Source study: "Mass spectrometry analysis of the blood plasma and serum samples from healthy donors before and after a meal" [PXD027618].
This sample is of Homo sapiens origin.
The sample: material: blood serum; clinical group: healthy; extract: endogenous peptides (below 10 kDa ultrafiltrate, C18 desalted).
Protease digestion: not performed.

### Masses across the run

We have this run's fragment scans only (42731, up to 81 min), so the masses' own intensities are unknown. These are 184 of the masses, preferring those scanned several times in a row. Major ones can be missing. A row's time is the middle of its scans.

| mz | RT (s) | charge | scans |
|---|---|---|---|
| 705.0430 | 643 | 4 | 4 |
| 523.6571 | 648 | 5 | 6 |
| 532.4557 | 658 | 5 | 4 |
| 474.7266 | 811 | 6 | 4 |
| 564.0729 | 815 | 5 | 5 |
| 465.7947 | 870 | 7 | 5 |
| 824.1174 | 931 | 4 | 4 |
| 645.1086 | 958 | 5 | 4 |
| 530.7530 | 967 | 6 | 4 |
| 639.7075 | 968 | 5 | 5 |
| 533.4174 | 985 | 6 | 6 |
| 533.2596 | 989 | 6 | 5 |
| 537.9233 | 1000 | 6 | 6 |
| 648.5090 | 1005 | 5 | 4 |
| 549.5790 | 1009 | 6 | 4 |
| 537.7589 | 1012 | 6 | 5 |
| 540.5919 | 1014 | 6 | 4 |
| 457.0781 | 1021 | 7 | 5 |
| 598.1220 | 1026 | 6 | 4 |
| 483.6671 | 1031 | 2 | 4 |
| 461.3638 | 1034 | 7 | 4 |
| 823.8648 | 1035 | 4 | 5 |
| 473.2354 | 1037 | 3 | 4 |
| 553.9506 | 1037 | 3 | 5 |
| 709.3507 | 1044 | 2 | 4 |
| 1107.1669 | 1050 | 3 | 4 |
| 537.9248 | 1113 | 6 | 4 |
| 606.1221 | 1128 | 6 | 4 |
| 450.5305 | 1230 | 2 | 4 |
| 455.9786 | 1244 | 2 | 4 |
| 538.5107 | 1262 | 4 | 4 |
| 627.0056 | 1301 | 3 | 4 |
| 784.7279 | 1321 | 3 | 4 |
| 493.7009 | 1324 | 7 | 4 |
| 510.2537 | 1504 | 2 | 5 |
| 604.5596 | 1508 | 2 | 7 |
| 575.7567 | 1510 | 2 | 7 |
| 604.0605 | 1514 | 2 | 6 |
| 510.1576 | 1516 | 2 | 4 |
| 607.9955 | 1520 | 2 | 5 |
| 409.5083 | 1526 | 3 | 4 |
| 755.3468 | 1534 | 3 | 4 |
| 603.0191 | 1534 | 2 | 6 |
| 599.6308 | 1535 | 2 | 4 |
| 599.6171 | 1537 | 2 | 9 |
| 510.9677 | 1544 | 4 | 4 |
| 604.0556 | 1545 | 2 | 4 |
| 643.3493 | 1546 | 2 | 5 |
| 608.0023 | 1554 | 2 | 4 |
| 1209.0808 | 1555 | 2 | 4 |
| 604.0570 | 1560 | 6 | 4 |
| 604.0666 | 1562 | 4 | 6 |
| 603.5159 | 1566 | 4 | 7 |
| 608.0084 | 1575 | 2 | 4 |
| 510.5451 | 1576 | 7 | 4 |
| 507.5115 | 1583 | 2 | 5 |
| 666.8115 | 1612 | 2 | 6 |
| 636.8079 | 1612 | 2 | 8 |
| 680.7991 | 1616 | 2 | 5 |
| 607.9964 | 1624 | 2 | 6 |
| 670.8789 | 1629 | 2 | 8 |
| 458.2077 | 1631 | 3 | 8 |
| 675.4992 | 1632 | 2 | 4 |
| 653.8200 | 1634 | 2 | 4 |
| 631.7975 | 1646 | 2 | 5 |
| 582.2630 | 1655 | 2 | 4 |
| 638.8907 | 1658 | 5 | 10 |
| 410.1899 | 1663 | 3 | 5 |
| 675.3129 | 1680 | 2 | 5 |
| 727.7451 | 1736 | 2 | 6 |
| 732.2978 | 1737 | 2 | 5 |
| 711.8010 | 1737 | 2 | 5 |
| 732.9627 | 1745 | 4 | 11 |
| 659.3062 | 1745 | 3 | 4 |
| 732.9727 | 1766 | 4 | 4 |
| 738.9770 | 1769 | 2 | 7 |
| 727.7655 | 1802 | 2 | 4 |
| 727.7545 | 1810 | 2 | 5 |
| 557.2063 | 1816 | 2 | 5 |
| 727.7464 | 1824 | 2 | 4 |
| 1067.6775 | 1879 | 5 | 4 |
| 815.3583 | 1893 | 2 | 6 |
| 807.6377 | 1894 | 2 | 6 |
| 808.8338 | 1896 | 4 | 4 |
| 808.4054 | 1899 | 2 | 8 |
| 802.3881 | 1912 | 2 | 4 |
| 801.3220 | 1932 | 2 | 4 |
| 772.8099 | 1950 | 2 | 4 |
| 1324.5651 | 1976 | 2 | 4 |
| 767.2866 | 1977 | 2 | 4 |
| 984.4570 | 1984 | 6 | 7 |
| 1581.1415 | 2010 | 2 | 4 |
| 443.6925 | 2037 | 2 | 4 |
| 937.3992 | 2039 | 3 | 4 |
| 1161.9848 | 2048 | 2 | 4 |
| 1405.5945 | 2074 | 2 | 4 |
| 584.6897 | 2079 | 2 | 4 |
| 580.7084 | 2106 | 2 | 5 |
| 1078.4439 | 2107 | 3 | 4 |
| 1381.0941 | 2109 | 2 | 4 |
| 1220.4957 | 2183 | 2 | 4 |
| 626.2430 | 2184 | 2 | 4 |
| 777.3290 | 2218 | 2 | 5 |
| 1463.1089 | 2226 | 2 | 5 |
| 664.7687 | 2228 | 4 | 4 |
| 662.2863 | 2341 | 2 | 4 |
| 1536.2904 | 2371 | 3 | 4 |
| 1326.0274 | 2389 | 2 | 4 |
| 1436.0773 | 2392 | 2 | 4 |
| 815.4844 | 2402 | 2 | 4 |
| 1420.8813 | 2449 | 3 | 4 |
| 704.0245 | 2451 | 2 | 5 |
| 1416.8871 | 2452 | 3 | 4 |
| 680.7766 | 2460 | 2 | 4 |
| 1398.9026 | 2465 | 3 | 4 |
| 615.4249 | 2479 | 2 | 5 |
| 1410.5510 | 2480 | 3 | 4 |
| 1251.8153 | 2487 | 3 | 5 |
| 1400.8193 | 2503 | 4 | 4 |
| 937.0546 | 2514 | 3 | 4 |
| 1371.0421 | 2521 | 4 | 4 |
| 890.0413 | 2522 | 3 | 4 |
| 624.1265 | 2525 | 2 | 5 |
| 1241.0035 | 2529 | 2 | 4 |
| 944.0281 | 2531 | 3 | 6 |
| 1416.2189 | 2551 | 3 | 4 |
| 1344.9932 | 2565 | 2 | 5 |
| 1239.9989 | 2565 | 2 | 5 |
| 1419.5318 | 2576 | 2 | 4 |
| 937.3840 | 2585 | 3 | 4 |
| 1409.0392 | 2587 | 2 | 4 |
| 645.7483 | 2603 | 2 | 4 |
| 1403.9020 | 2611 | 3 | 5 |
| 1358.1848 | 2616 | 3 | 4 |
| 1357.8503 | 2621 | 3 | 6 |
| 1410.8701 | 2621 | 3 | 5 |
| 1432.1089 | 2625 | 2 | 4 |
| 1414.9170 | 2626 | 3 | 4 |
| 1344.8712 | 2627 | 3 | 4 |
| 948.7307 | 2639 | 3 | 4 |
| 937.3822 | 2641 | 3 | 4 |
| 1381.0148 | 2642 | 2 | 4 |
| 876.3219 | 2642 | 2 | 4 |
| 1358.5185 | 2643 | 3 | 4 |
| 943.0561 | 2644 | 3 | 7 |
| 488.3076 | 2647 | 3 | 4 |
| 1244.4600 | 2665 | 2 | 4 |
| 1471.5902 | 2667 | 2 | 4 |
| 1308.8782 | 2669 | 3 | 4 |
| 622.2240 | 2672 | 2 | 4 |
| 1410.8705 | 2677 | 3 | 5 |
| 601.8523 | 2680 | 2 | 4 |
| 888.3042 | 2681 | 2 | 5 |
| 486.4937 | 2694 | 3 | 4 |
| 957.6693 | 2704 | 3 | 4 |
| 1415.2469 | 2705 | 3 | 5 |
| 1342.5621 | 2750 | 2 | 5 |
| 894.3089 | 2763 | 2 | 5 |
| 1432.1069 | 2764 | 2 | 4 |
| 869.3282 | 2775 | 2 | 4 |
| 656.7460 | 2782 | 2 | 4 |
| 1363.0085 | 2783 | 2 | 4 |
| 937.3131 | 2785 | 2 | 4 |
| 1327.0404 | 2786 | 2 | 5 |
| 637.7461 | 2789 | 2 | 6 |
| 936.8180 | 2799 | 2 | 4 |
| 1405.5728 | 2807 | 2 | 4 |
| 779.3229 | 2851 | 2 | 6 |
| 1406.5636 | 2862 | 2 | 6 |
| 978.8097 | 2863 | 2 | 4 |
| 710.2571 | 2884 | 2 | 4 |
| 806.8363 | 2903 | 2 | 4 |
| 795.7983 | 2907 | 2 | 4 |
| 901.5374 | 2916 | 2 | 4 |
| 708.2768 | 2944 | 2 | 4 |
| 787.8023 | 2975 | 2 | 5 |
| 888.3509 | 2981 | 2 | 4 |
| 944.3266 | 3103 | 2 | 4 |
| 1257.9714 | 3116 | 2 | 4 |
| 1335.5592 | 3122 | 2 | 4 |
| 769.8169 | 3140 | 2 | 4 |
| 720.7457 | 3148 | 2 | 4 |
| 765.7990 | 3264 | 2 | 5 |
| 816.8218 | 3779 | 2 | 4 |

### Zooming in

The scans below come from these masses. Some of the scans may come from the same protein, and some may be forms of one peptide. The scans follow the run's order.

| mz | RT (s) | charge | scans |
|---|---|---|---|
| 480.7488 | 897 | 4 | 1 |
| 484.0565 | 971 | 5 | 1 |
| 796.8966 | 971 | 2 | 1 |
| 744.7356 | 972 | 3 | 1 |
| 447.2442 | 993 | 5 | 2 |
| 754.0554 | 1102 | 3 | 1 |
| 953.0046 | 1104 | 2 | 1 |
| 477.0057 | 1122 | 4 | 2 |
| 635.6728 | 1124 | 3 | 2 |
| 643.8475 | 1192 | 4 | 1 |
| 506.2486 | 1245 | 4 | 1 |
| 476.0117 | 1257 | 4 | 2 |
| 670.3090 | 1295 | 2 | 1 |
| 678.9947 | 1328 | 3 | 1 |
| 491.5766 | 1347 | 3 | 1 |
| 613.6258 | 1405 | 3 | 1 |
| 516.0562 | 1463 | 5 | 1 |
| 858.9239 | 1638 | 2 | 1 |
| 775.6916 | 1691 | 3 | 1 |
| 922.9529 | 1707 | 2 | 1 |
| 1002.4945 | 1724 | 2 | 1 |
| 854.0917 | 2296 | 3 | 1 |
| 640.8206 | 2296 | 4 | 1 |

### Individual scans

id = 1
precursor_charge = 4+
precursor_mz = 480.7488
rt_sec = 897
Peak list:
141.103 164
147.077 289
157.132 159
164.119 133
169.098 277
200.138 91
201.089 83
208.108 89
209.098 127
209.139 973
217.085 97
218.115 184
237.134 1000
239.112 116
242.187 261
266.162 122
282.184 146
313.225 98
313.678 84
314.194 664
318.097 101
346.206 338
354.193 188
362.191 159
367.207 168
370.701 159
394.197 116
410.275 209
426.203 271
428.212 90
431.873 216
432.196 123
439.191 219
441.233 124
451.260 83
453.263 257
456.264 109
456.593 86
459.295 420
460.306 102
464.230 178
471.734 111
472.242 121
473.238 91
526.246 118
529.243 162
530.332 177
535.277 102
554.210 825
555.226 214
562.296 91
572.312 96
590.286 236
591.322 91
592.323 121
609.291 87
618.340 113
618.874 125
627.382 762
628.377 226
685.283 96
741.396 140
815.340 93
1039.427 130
Peptide call: HVSDDMKTHKNPALKAQ (firm)
Fragment ions: 147.077 = y1, 218.115 = y2, 346.206 = y3, 459.295 = y4, 530.332 = y5, 627.382 = y6, 314.194 = y6++, 456.264 = y12+++, 741.396 = y13++, 237.134 = b2, 439.191 = b4, 554.210 = b5, 590.286 = b10++, 431.873 = b11+++, 464.230 = b12+++, 201.089 = y2-NH3, 209.139 = a2, 141.103 = internal PA-CO, 169.098 = internal PA, 242.187 = internal LK, 266.162 = internal HK, 282.184 = internal PAL, 313.225 = internal ALK, 318.097 = internal SDD, 367.207 = internal KTH, 410.275 = internal PALK

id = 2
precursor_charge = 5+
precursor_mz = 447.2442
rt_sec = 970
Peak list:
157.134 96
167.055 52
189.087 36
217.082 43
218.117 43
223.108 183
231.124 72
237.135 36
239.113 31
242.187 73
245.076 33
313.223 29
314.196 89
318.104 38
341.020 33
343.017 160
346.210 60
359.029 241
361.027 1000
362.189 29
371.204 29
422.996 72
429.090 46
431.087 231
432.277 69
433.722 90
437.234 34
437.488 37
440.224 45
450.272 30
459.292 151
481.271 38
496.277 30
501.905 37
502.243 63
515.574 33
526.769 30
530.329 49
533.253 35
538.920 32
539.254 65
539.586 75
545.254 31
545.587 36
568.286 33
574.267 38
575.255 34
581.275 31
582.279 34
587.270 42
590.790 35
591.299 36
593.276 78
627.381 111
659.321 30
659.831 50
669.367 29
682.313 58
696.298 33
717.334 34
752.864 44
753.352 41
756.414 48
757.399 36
Compared with scan 1, this peptide measures about 312.22 Da heavier. Recurring here: scan 1's y2, y3, y4, y5, y6 and y6++.
Peptide call: ALKHVSDDMKTHKNPALKAQ (good)
Fragment ions: 218.117 = y2, 346.210 = y3, 459.292 = y4, 530.329 = y5, 627.381 = y6, 314.196 = y6++, 313.223 = b3, 433.722 = b8++, 568.286 = b15+++, 432.277 = b4-H2O, 157.134 = a2

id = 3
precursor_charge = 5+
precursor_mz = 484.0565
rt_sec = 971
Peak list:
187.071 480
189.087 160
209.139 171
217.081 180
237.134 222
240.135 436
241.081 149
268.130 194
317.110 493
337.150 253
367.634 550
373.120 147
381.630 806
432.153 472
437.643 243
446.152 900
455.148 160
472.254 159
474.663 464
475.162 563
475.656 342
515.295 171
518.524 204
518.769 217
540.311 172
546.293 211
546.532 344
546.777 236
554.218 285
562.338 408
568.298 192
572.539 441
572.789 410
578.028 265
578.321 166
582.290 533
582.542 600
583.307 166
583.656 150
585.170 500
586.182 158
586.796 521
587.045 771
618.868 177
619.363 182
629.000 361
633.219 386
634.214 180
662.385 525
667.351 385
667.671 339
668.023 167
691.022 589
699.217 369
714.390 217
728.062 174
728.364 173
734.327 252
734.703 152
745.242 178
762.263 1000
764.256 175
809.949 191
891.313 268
Compared with scan 1, the neutral mass is about 496.28 Da heavier. Recurring here: that scan's b2 and b5. Moved by the same mass, divided by the ion's charge: scan 1's y2 to 714.390 (y7 here), y6++ to 562.338 (y11++ here).
Peptide call: HVSDDMKTHKNPALKAQSGPVR (good)
Fragment ions: 515.295 = y5, 714.390 = y7, 562.338 = y11++, 619.363 = y12++, 237.134 = b2, 554.218 = b5, 568.298 = b15+++, 209.139 = a2

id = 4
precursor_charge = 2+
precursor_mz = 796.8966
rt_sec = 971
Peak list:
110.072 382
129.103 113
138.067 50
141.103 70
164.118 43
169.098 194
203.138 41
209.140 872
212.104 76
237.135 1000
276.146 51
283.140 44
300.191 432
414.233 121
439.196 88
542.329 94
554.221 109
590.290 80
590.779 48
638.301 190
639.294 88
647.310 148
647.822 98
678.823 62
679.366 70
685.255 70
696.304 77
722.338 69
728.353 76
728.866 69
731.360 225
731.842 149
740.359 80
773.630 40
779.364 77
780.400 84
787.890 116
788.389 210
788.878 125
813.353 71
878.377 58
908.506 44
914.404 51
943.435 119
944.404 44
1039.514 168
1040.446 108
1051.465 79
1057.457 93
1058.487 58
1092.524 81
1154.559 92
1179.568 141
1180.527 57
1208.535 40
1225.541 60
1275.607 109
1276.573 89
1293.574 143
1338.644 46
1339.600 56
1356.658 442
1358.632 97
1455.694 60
Compared with scan 1, this peptide measures about 327.19 Da lighter. Recurring here: scan 1's b2, b4, b5 and b10++. Shifted by that mass: that scan's y5 to 203.138 (y2 here), y6 to 300.191 (y3 here).
Peptide call: HVSDDMKTHKNPAL (firm)
Fragment ions: 203.138 = y2, 300.191 = y3, 414.233 = y4, 542.329 = y5, 1356.658 = y12, 678.823 = y12++, 728.353 = y13++, 237.135 = b2, 439.196 = b4, 554.221 = b5, 685.255 = b6, 813.353 = b7, 914.404 = b8, 1051.465 = b9, 1179.568 = b10, 590.290 = b10++, 647.310 = b11++, 731.360 = b13++, 1338.644 = y12-H2O, 1275.607 = b11-H2O, 1276.573 = b11-NH3, 638.301 = b11-H2O++, 722.338 = b13-H2O++, 209.140 = a2, 787.890 = precursor-H2O++, 788.389 = precursor-NH3++, 141.103 = internal PA-CO, 169.098 = internal PA, 212.104 = internal NP, 283.140 = internal NPA, 110.072 = imm H

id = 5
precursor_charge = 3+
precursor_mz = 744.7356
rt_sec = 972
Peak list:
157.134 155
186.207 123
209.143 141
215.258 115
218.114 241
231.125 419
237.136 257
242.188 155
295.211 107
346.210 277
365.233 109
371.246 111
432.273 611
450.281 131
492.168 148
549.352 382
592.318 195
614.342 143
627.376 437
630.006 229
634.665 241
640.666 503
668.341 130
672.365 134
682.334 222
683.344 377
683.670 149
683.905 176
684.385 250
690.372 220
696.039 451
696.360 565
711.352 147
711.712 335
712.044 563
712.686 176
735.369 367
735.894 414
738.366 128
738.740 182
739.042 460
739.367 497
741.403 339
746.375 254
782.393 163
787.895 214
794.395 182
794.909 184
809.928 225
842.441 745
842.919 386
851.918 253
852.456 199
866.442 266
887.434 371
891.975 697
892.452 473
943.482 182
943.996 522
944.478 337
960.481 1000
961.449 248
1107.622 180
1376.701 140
The same neutral mass as scan 2, in a different charge state and at about the same time. Recurring here: that scan's y2, y3 and y6.
Peptide call: ALKHVSDDMKTHKNPALKAQ (firm)
Fragment ions: 218.114 = y2, 346.210 = y3, 627.376 = y6, 1107.622 = y10, 741.403 = y13++, 842.441 = y15++, 891.975 = y16++, 960.481 = y17++, 640.666 = y17+++, 450.281 = b4, 549.352 = b5, 866.442 = b8, 682.334 = b12++, 943.996 = b17++, 295.211 = b3-H2O, 432.273 = b4-H2O, 794.395 = b14-H2O++, 794.909 = b14-NH3++, 842.919 = b15-H2O++, 157.134 = a2, 738.740 = precursor-H2O+++

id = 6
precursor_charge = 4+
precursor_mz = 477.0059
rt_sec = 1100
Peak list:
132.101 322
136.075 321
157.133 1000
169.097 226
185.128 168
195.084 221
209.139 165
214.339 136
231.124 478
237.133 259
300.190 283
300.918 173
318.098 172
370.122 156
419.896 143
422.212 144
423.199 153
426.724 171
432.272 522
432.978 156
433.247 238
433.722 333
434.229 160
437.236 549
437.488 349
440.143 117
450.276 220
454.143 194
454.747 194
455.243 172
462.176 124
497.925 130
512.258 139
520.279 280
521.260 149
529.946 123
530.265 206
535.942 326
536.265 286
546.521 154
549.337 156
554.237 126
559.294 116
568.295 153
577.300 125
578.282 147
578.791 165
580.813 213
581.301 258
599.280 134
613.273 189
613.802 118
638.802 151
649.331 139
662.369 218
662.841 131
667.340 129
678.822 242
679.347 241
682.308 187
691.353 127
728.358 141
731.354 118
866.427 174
Against scan 4, the neutral mass is about 312.22 Da heavier. The peaks in common include scan 4's y3, y12++ and y13++. Moved by the same mass: scan 4's b2 to 549.337 (b5 here), b5 to 866.427 (b8 here).
Peptide call: ALKHVSDDMKTHKNPAL (firm)
Fragment ions: 132.101 = y1, 300.190 = y3, 520.279 = y9++, 678.822 = y12++, 728.358 = y13++, 185.128 = b2, 450.276 = b4, 549.337 = b5, 866.427 = b8, 433.722 = b8++, 613.802 = b11++, 497.925 = b13+++, 535.942 = b14+++, 568.295 = b15+++, 662.369 = y6-NH3, 432.272 = b4-H2O, 433.247 = b4-NH3, 157.133 = a2

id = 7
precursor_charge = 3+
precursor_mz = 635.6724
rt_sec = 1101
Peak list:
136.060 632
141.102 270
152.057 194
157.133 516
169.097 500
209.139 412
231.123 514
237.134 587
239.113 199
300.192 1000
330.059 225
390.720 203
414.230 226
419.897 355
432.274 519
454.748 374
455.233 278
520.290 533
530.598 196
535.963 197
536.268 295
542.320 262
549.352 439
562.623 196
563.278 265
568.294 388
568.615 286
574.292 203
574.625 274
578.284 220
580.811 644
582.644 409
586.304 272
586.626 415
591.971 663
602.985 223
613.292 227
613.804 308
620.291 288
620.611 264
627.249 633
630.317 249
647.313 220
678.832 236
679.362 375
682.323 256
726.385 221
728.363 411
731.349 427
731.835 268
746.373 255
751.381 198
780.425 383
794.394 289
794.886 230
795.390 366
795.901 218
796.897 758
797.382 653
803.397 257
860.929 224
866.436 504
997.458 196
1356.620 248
Same neutral mass as scan 6, at another charge and at about the same time. Recurring here: that scan's b8, b11++, y3, y9++, y12++ and y13++.
Peptide call: ALKHVSDDMKTHKNPAL (firm)
Fragment ions: 300.192 = y3, 414.230 = y4, 542.320 = y5, 780.425 = y7, 390.720 = y7++, 520.290 = y9++, 678.832 = y12++, 728.363 = y13++, 796.897 = y14++, 860.929 = y15++, 574.292 = y15+++, 549.352 = b5, 866.436 = b8, 997.458 = b9, 613.804 = b11++, 803.397 = b14++, 432.274 = b4-H2O, 794.394 = b14-H2O++, 794.886 = b14-NH3++, 157.133 = a2, 574.625 = y15+++ 13C, 795.390 = b14-NH3++ 13C

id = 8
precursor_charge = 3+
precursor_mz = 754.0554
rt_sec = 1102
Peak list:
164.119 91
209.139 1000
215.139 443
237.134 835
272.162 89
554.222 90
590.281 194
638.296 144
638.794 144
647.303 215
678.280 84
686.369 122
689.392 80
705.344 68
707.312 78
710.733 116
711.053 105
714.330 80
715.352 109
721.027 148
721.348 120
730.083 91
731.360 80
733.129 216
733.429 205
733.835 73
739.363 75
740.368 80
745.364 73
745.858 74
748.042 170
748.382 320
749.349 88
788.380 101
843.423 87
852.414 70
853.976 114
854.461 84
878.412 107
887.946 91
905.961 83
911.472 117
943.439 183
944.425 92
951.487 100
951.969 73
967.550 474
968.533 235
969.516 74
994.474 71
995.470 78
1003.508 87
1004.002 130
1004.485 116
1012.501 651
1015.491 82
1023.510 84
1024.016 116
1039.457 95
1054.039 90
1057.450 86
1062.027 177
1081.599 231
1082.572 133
Against scan 1, this peptide measures about 340.18 Da heavier. Recurring here: scan 1's b2, b5 and b10++. Moved by the same mass, divided by the ion's charge: that scan's y6 to 967.550 (y10 here), y13++ to 911.472 (y17++ here).
Peptide call: HVSDDMKTHKNPALKAQSGPV (good)
Fragment ions: 215.139 = y2, 272.162 = y3, 967.550 = y10, 1081.599 = y11, 853.976 = y16++, 911.472 = y17++, 1012.501 = y19++, 237.134 = b2, 554.222 = b5, 590.281 = b10++, 647.303 = b11++, 731.360 = b13++, 951.487 = b17++, 1023.510 = b19++, 1003.508 = y19-H2O++, 1004.002 = y19-NH3++, 638.296 = b11-H2O++, 638.794 = b11-NH3++, 843.423 = b15-NH3++, 209.139 = a2, 748.042 = precursor-H2O+++, 748.382 = precursor-NH3+++, 1024.016 = b19++ 13C

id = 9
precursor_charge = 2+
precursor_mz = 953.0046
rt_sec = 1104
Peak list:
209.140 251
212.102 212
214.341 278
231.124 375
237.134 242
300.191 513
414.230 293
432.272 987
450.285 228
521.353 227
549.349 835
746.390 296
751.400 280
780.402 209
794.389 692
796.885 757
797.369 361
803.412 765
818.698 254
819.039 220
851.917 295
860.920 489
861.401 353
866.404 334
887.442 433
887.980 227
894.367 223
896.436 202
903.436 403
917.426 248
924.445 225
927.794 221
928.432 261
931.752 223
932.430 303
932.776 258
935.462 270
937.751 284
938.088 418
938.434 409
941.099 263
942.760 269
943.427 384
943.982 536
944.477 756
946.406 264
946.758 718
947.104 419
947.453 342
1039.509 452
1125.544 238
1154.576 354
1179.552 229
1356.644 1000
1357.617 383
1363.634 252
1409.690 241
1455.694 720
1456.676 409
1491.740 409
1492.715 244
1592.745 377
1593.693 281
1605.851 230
Same neutral mass as scan 6, at another charge and at about the same time. Shared peaks include scan 6's b4, b5 and y3.
Peptide call: ALKHVSDDMKTHKNPAL (good)
Fragment ions: 300.191 = y3, 414.230 = y4, 1154.576 = y10, 1356.644 = y12, 1455.694 = y13, 1592.745 = y14, 796.885 = y14++, 860.920 = y15++, 450.285 = b4, 549.349 = b5, 751.400 = b7, 1125.544 = b10, 1491.740 = b13, 746.390 = b13++, 803.412 = b14++, 851.917 = b15++, 887.442 = b16++, 432.272 = b4-H2O, 794.389 = b14-H2O++, 521.353 = a5, 943.982 = precursor-H2O++, 944.477 = precursor-NH3++

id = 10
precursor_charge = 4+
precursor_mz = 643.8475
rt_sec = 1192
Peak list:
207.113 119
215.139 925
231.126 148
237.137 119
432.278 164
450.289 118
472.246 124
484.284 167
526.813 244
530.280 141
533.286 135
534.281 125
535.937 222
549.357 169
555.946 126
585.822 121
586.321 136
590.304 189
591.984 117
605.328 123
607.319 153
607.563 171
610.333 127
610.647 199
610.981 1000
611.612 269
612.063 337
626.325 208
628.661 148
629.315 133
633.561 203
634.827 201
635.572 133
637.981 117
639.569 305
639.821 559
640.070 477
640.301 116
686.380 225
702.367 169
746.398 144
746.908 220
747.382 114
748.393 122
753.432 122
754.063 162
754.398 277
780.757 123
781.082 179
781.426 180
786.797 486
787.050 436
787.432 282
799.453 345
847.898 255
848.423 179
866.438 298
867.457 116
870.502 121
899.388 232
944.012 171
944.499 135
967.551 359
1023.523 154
Relative to scan 8, the neutral mass is about 312.22 Da heavier. Shared peaks include scan 8's y2 and y10. Shifted by that mass, divided by the ion's charge: scan 8's b2 to 549.357 (b5 here), b5 to 866.438 (b8 here), b10++ to 746.398 (b13++ here).
Peptide call: ALKHVSDDMKTHKNPALKAQSGPV (good)
Fragment ions: 215.139 = y2, 686.380 = y7, 799.453 = y8, 870.502 = y9, 967.551 = y10, 484.284 = y10++, 754.063 = y21+++, 450.289 = b4, 549.357 = b5, 866.438 = b8, 746.398 = b13++, 535.937 = b14+++, 591.984 = b16+++, 944.012 = b17++, 432.278 = b4-H2O, 848.423 = b8-H2O, 754.398 = y21+++ 13C

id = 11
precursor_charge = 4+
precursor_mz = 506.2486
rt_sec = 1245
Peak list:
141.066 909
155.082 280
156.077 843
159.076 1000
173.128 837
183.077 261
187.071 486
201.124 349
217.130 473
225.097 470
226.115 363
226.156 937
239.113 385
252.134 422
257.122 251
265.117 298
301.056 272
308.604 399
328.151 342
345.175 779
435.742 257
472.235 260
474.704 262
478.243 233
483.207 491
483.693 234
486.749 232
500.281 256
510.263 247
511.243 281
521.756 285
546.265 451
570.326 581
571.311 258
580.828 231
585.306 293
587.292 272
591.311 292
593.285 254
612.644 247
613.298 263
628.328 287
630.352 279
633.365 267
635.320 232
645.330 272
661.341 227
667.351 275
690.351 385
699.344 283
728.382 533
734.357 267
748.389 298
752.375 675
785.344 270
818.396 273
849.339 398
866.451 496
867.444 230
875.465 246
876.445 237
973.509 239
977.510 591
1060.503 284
Peptide call: GESITHALKHVSDDM(+15.99)KTH (good)
Fragment ions: 156.077 = y1, 257.122 = y2, 849.339 = y7, 474.704 = y8++, 699.344 = y12++, 818.396 = y14++, 612.644 = y16+++, 187.071 = b2, 239.113 = y2-H2O, 785.344 = y7-CH4SO, 159.076 = a2

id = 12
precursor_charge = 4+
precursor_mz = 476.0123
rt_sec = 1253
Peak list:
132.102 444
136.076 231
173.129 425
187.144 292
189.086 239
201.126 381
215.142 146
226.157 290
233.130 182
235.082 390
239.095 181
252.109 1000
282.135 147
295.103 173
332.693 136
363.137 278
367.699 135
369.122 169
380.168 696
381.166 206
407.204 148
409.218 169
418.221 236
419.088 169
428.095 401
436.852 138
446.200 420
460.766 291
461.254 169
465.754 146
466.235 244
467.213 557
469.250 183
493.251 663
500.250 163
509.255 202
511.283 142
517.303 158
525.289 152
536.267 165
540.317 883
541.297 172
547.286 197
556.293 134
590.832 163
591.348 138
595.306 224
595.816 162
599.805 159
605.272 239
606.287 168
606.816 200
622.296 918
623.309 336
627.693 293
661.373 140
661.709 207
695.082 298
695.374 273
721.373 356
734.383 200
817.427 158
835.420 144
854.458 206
Peptide call: NHQLEVTPKNEHKTIL (firm)
Fragment ions: 132.102 = y1, 540.317 = y9++, 590.832 = y10++, 252.109 = b2, 380.168 = b3, 493.251 = b4, 622.296 = b5, 721.373 = b6, 235.082 = b2-NH3, 363.137 = b3-NH3, 605.272 = b5-NH3

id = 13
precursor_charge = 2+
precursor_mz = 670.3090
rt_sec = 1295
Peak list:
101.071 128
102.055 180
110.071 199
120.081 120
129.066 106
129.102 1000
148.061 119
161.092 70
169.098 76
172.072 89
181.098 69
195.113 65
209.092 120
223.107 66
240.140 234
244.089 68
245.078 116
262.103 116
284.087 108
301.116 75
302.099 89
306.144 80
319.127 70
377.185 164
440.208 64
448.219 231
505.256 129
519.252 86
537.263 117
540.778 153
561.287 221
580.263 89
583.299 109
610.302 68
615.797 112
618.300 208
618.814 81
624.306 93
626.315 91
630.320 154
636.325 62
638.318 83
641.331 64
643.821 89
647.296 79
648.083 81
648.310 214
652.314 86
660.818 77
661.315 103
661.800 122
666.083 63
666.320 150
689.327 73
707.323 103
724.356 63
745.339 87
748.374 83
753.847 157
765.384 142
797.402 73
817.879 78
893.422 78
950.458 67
Peptide call: EPPAAAEVQGAGNE (firm)
Fragment ions: 148.061 = y1, 262.103 = y2, 319.127 = y3, 537.263 = b6, 666.320 = b7, 765.384 = b8, 893.422 = b9, 950.458 = b10, 244.089 = y2-H2O, 245.078 = y2-NH3, 301.116 = y3-H2O, 302.099 = y3-NH3, 209.092 = b2-H2O, 306.144 = b3-H2O, 377.185 = b4-H2O, 448.219 = b5-H2O, 519.252 = b6-H2O, 648.310 = b7-H2O, 102.055 = a1, 638.318 = a7, 661.315 = precursor-H2O++, 661.800 = precursor-NH3++, 101.071 = imm Q

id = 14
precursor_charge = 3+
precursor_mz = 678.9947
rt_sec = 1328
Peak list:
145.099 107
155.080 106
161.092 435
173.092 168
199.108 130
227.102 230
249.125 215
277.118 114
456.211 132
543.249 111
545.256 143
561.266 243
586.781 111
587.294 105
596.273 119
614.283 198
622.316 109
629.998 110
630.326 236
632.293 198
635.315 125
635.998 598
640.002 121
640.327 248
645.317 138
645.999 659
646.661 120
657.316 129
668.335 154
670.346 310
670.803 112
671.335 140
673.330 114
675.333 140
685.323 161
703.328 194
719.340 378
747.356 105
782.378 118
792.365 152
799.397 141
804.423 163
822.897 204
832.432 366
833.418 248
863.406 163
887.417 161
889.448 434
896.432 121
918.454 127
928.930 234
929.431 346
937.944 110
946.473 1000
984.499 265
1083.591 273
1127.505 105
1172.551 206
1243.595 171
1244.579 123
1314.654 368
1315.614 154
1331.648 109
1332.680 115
Peptide call: FESRAQLGGPEAAKSDETAA (firm)
Fragment ions: 161.092 = y2, 792.365 = y8, 863.406 = y9, 545.256 = y11++, 277.118 = b2, 719.340 = b6, 832.432 = b7, 889.448 = b8, 946.473 = b9, 1172.551 = b11, 586.781 = b11++, 1243.595 = b12, 622.316 = b12++, 1314.654 = b13, 822.897 = b16++, 887.417 = b17++, 937.944 = b18++, 703.328 = y7-H2O, 929.431 = b9-NH3, 928.930 = b18-H2O++, 249.125 = a2, 673.330 = precursor-NH3+++, 155.080 = internal GP, 173.092 = internal TA, 199.108 = internal PE-CO, 227.102 = internal PE

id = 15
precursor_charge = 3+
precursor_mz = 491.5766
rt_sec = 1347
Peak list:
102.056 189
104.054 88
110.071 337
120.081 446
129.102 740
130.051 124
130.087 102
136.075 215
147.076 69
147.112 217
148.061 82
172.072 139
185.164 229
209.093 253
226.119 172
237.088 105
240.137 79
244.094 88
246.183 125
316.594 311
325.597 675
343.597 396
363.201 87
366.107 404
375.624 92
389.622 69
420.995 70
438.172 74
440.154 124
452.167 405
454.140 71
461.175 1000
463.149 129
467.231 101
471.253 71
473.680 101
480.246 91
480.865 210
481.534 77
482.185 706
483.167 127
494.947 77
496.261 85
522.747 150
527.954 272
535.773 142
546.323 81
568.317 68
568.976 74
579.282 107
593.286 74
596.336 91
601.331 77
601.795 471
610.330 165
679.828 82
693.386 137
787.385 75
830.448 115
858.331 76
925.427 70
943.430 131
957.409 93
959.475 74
Peptide call: NGVDQEHFSNVVK (firm)
Fragment ions: 147.112 = y1, 246.183 = y2, 546.323 = y5, 693.386 = y6, 830.448 = y7, 959.475 = y8, 480.246 = y8++, 601.795 = y10++, 679.828 = y12++, 172.072 = b2, 129.102 = y1-H2O, 130.087 = y1-NH3, 471.253 = y8-H2O++, 535.773 = y9-NH3++, 593.286 = y10-NH3++, 102.056 = imm E, 110.071 = imm H, 120.081 = imm F

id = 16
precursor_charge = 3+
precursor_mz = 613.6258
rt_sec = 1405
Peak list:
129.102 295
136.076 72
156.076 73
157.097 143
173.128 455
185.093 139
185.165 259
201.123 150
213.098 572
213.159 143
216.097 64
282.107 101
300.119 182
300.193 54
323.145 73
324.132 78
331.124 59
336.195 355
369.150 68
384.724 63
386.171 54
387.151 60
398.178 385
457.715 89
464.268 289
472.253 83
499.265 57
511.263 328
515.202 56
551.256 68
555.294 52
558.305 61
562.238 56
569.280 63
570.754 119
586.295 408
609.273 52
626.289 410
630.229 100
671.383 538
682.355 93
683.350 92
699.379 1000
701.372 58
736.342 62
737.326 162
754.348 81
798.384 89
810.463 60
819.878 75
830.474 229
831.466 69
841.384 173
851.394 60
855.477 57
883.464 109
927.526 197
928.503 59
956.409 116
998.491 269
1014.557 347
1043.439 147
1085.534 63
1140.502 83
Peptide call: SLDRNLPSDSQDLGQHG (firm)
Fragment ions: 213.098 = y2, 398.178 = y4, 511.263 = y5, 626.289 = y6, 754.348 = y7, 841.384 = y8, 956.409 = y9, 1043.439 = y10, 1140.502 = y11, 570.754 = y11++, 819.878 = y15++, 201.123 = b2, 472.253 = b4, 586.295 = b5, 699.379 = b6, 883.464 = b8, 998.491 = b9, 323.145 = y3-H2O, 324.132 = y3-NH3, 736.342 = y7-H2O, 737.326 = y7-NH3, 562.238 = y11-NH3++, 682.355 = b6-NH3, 173.128 = a2, 671.383 = a6, 157.097 = internal PS-CO, 185.093 = internal PS, 216.097 = internal SQ, 282.107 = internal PSD-H2O, 300.119 = internal PSD, 331.124 = internal DSQ, 387.151 = internal PSDS, 499.265 = internal LDRN

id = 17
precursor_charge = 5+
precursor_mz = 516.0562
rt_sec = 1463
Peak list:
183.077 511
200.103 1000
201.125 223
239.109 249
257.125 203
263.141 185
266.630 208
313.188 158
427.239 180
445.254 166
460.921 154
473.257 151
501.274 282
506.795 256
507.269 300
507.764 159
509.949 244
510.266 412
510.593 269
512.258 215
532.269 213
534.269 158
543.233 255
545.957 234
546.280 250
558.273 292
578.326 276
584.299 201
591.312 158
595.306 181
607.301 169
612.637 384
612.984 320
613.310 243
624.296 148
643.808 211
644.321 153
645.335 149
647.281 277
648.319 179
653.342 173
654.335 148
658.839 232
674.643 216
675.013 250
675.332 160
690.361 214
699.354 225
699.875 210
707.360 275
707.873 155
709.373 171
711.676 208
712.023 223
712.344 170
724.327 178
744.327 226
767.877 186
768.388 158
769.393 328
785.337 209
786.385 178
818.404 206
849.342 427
Against scan 11, the neutral mass is about 554.28 Da heavier. Recurring here: scan 11's y2, y7, y12++, y14++ and y16+++.
Peptide call: AQINQGESITHALKHVSDDM(+15.99)KTH (firm)
Fragment ions: 257.125 = y2, 266.630 = y4++, 647.281 = y5, 849.342 = y7, 543.233 = y9++, 699.354 = y12++, 767.877 = y13++, 512.258 = y13+++, 818.404 = y14++, 612.637 = y16+++, 200.103 = b2, 313.188 = b3, 239.109 = y2-H2O, 183.077 = b2-NH3, 724.327 = b7-NH3

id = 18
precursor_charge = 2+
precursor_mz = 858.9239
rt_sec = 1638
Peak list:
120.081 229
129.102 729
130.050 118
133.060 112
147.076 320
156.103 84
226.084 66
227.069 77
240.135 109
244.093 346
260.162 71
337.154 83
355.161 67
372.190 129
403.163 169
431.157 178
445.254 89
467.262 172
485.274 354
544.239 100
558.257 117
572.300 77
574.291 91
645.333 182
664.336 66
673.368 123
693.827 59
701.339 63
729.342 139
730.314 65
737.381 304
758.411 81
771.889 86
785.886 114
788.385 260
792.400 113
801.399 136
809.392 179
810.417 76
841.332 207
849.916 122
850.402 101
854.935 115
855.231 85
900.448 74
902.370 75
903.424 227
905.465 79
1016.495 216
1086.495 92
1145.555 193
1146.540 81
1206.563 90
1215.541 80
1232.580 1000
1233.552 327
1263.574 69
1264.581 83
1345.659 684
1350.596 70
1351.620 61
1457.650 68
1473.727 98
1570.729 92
Peptide call: DQKLSELDDRADALQ (firm)
Fragment ions: 147.076 = y1, 260.162 = y2, 673.368 = y6, 788.385 = y7, 903.424 = y8, 1016.495 = y9, 1145.555 = y10, 1232.580 = y11, 1345.659 = y12, 1473.727 = y13, 737.381 = y13++, 801.399 = y14++, 244.093 = b2, 372.190 = b3, 485.274 = b4, 572.300 = b5, 701.339 = b6, 693.827 = b12++, 729.342 = b13++, 785.886 = b14++, 130.050 = y1-NH3, 1215.541 = y11-NH3, 664.336 = y12-H2O++, 792.400 = y14-H2O++, 226.084 = b2-H2O, 227.069 = b2-NH3, 355.161 = b3-NH3, 467.262 = b4-H2O, 849.916 = precursor-H2O++, 850.402 = precursor-NH3++

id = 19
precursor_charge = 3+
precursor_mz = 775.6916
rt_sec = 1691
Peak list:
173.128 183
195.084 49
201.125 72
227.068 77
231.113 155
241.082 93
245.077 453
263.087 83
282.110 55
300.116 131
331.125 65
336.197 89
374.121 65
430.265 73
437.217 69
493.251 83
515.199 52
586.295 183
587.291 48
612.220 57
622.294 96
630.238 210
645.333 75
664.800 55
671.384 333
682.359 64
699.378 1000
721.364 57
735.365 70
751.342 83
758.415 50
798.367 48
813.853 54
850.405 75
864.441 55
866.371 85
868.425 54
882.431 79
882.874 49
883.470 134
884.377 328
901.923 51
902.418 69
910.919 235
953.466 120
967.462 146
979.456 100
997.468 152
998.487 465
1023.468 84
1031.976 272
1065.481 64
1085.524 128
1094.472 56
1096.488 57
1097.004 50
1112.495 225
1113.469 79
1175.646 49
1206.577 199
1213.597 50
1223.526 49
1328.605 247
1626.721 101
Relative to scan 16, the neutral mass is about 486.20 Da heavier. The peaks in common include scan 16's b2, b5, b6, b8 and b9. Moved by the same mass, divided by the ion's charge: scan 16's y4 to 884.377 (y8 here), y5 to 997.468 (y9 here), y6 to 1112.495 (y10 here), y11++ to 813.853 (y15++ here).
Peptide call: SLDRNLPSDSQDLGQHGLEED (firm)
Fragment ions: 263.087 = y2, 884.377 = y8, 997.468 = y9, 1112.495 = y10, 813.853 = y15++, 201.125 = b2, 586.295 = b5, 699.378 = b6, 883.470 = b8, 998.487 = b9, 1085.524 = b10, 1213.597 = b11, 1328.605 = b12, 664.800 = b12++, 721.364 = b13++, 882.431 = b16++, 910.919 = b17++, 967.462 = b18++, 1031.976 = b19++, 245.077 = y2-H2O, 374.121 = y3-H2O, 866.371 = y8-H2O, 979.456 = y9-H2O, 1094.472 = y10-H2O, 1223.526 = y11-NH3, 682.359 = b6-NH3, 901.923 = b17-H2O++, 902.418 = b17-NH3++, 1023.468 = b19-NH3++, 173.128 = a2, 671.384 = a6, 331.125 = internal DSQ, 437.217 = internal HGLE, 630.238 = internal PSDSQD

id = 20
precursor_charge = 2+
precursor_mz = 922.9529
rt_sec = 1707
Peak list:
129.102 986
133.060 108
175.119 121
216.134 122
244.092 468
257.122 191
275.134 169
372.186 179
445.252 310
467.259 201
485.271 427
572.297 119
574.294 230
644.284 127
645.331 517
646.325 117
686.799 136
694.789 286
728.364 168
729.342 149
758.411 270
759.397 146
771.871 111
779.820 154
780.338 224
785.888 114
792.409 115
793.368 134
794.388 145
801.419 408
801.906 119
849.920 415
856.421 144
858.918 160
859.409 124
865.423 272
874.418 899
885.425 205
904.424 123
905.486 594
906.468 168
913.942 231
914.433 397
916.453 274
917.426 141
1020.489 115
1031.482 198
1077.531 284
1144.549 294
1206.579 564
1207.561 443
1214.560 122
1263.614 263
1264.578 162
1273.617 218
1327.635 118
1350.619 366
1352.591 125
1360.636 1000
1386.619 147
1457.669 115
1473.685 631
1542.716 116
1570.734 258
Against scan 18, the neutral mass is about 128.06 Da heavier. Shared peaks include scan 18's b2, b3, b4, b5, b13++ and b14++. Moved by the same mass: that scan's y1 to 275.134 (y3 here), y6 to 801.419 (y8 here), y7 to 916.453 (y9 here), y8 to 1031.482 (y10 here), y9 to 1144.549 (y11 here).
Peptide call: DQKLSELDDRADALQAG (firm)
Fragment ions: 275.134 = y3, 574.294 = y6, 645.331 = y7, 801.419 = y8, 916.453 = y9, 1031.482 = y10, 1144.549 = y11, 1273.617 = y12, 1360.636 = y13, 865.423 = y16++, 244.092 = b2, 372.186 = b3, 485.271 = b4, 572.297 = b5, 1457.669 = b13, 729.342 = b13++, 785.888 = b14++, 849.920 = b15++, 885.425 = b16++, 257.122 = y3-H2O, 728.364 = y14-H2O++, 792.409 = y15-H2O++, 856.421 = y16-H2O++, 467.259 = b4-H2O, 913.942 = precursor-H2O++, 914.433 = precursor-NH3++

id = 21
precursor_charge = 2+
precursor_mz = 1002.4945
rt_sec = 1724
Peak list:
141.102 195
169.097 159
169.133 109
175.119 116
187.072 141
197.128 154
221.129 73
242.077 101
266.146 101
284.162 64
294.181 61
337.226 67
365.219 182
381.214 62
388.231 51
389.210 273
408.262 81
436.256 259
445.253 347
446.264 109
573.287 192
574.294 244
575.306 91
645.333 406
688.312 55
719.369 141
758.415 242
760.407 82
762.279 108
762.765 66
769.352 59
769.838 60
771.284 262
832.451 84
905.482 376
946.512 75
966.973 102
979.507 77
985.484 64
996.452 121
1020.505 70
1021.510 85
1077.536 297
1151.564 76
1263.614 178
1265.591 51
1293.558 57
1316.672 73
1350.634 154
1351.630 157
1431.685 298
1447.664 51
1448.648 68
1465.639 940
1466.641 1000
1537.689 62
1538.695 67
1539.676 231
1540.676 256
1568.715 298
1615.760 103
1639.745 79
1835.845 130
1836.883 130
Peptide call: APPVAPERQPSWDPSPVSS (firm)
Fragment ions: 389.210 = y4, 573.287 = y6, 688.312 = y7, 1568.715 = y14, 1639.745 = y15, 966.973 = y18++, 169.097 = b2, 266.146 = b3, 365.219 = b4, 436.256 = b5, 946.512 = b9, 1316.672 = b12, 1431.685 = b13, 1615.760 = b15, 141.102 = a2, 408.262 = a5, 284.162 = internal SPV, 294.181 = internal PPV, 381.214 = internal PSPV

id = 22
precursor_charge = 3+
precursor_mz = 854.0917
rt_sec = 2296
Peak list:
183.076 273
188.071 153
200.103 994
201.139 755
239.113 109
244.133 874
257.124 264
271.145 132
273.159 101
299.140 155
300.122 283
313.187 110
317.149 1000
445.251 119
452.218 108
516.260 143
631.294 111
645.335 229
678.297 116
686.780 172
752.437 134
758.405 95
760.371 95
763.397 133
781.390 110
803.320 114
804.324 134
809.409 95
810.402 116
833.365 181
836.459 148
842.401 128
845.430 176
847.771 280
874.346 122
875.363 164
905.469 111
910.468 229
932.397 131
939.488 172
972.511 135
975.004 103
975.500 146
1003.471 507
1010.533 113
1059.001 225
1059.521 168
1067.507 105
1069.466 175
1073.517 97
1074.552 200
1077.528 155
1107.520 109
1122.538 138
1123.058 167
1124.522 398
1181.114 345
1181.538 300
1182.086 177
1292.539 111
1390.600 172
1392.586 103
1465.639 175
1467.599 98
Compared with scan 17, the neutral mass is about 15.99 Da lighter. Recurring here: that scan's b2, b3 and y2. Shifted by that mass, divided by the ion's charge: that scan's y5 to 631.294, y14++ to 810.402.
Peptide call: AQINQGESITHALKHVSDDMKTH (good)
Fragment ions: 257.124 = y2, 516.260 = y4, 631.294 = y5, 932.397 = y8, 1069.466 = y9, 810.402 = y14++, 910.468 = y16++, 1067.507 = y19++, 1124.522 = y20++, 200.103 = b2, 313.187 = b3, 239.113 = y2-H2O, 1059.001 = y19-NH3++, 183.076 = b2-NH3

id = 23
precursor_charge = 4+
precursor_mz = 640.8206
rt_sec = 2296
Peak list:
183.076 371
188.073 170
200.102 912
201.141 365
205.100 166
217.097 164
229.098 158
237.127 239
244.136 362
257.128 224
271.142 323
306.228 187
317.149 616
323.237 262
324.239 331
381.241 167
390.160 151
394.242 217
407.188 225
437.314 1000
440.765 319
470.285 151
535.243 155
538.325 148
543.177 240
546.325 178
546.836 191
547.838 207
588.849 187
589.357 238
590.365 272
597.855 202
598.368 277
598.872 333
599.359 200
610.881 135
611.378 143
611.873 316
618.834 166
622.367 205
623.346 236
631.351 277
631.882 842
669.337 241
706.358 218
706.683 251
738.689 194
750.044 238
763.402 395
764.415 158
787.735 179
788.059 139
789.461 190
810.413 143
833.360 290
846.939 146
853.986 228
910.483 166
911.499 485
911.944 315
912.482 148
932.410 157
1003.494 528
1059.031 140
Same neutral mass as scan 22, at another charge and at about the same time. The peaks in common include scan 22's b2, y2, y8, y14++ and y16++.
Peptide call: AQINQGESITHALKHVSDDMKTH (good)
Fragment ions: 257.128 = y2, 833.360 = y7, 932.410 = y8, 535.243 = y9++, 810.413 = y14++, 910.483 = y16++, 1003.494 = y18++, 669.337 = y18+++, 750.044 = y20+++, 787.735 = y21+++, 200.102 = b2, 1059.031 = y19-NH3++, 183.076 = b2-NH3

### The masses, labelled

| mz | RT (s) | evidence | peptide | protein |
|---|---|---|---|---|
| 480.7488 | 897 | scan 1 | HVSDDMKTHKNPALKAQ | CAP1 |
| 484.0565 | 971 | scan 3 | HVSDDMKTHKNPALKAQSGPVR | CAP1 |
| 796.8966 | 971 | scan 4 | HVSDDMKTHKNPAL | CAP1 |
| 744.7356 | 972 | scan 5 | ALKHVSDDMKTHKNPALKAQ | CAP1 |
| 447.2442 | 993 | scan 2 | ALKHVSDDMKTHKNPALKAQ | CAP1 |
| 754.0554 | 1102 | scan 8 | HVSDDMKTHKNPALKAQSGPV | CAP1 |
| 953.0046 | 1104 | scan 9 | ALKHVSDDMKTHKNPAL | CAP1 |
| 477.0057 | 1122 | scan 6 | ALKHVSDDMKTHKNPAL | CAP1 |
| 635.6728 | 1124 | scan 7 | ALKHVSDDMKTHKNPAL | CAP1 |
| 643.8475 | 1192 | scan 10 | ALKHVSDDMKTHKNPALKAQSGPV | CAP1 |
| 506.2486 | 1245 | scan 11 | GESITHALKHVSDDM(+15.99)KTH | CAP1 |
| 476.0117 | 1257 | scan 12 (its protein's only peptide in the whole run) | NHQLEVTPKNEHKTIL | TAOK3 (rests on one peptide) |
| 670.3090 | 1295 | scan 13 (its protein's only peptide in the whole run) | EPPAAAEVQGAGNE | NHERF1 (rests on one peptide) |
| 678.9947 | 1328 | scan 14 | FESRAQLGGPEAAKSDETAA | HSPB1 |
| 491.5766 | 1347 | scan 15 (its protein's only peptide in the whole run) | NGVDQEHFSNVVK | TMOD3 (rests on one peptide) |
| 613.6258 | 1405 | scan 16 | SLDRNLPSDSQDLGQHG | SRGN |
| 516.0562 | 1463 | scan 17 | AQINQGESITHALKHVSDDM(+15.99)KTH | CAP1 |
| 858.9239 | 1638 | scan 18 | DQKLSELDDRADALQ | VAMP1 (or a close relative) |
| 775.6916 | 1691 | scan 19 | SLDRNLPSDSQDLGQHGLEED | SRGN |
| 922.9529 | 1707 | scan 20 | DQKLSELDDRADALQAG | VAMP1 (or a close relative) |
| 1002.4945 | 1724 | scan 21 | APPVAPERQPSWDPSPVSS | RTN4 |
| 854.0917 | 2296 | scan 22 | AQINQGESITHALKHVSDDMKTH | CAP1 |
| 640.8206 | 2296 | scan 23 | AQINQGESITHALKHVSDDMKTH | CAP1 |

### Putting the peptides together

- Scans 1, 2, 3, 4, 5, 6, 7, 8, 9, 10, 11, 17, 22 and 23: 9 peptides of Adenylyl cyclase-associated protein 1 (CAP1, Q01518). These scans cover residues 259-294 of its 475 residues.
- Scans 16 and 19: 2 peptides of Serglycin (SRGN, P10124). These scans cover residues 135-155 of its 158 residues.
- Scans 18 and 20: 2 peptides of Vesicle-associated membrane protein 1 (VAMP1, P23763). These scans cover residues 59-75 of its 118 residues. Each could also come from a close relative.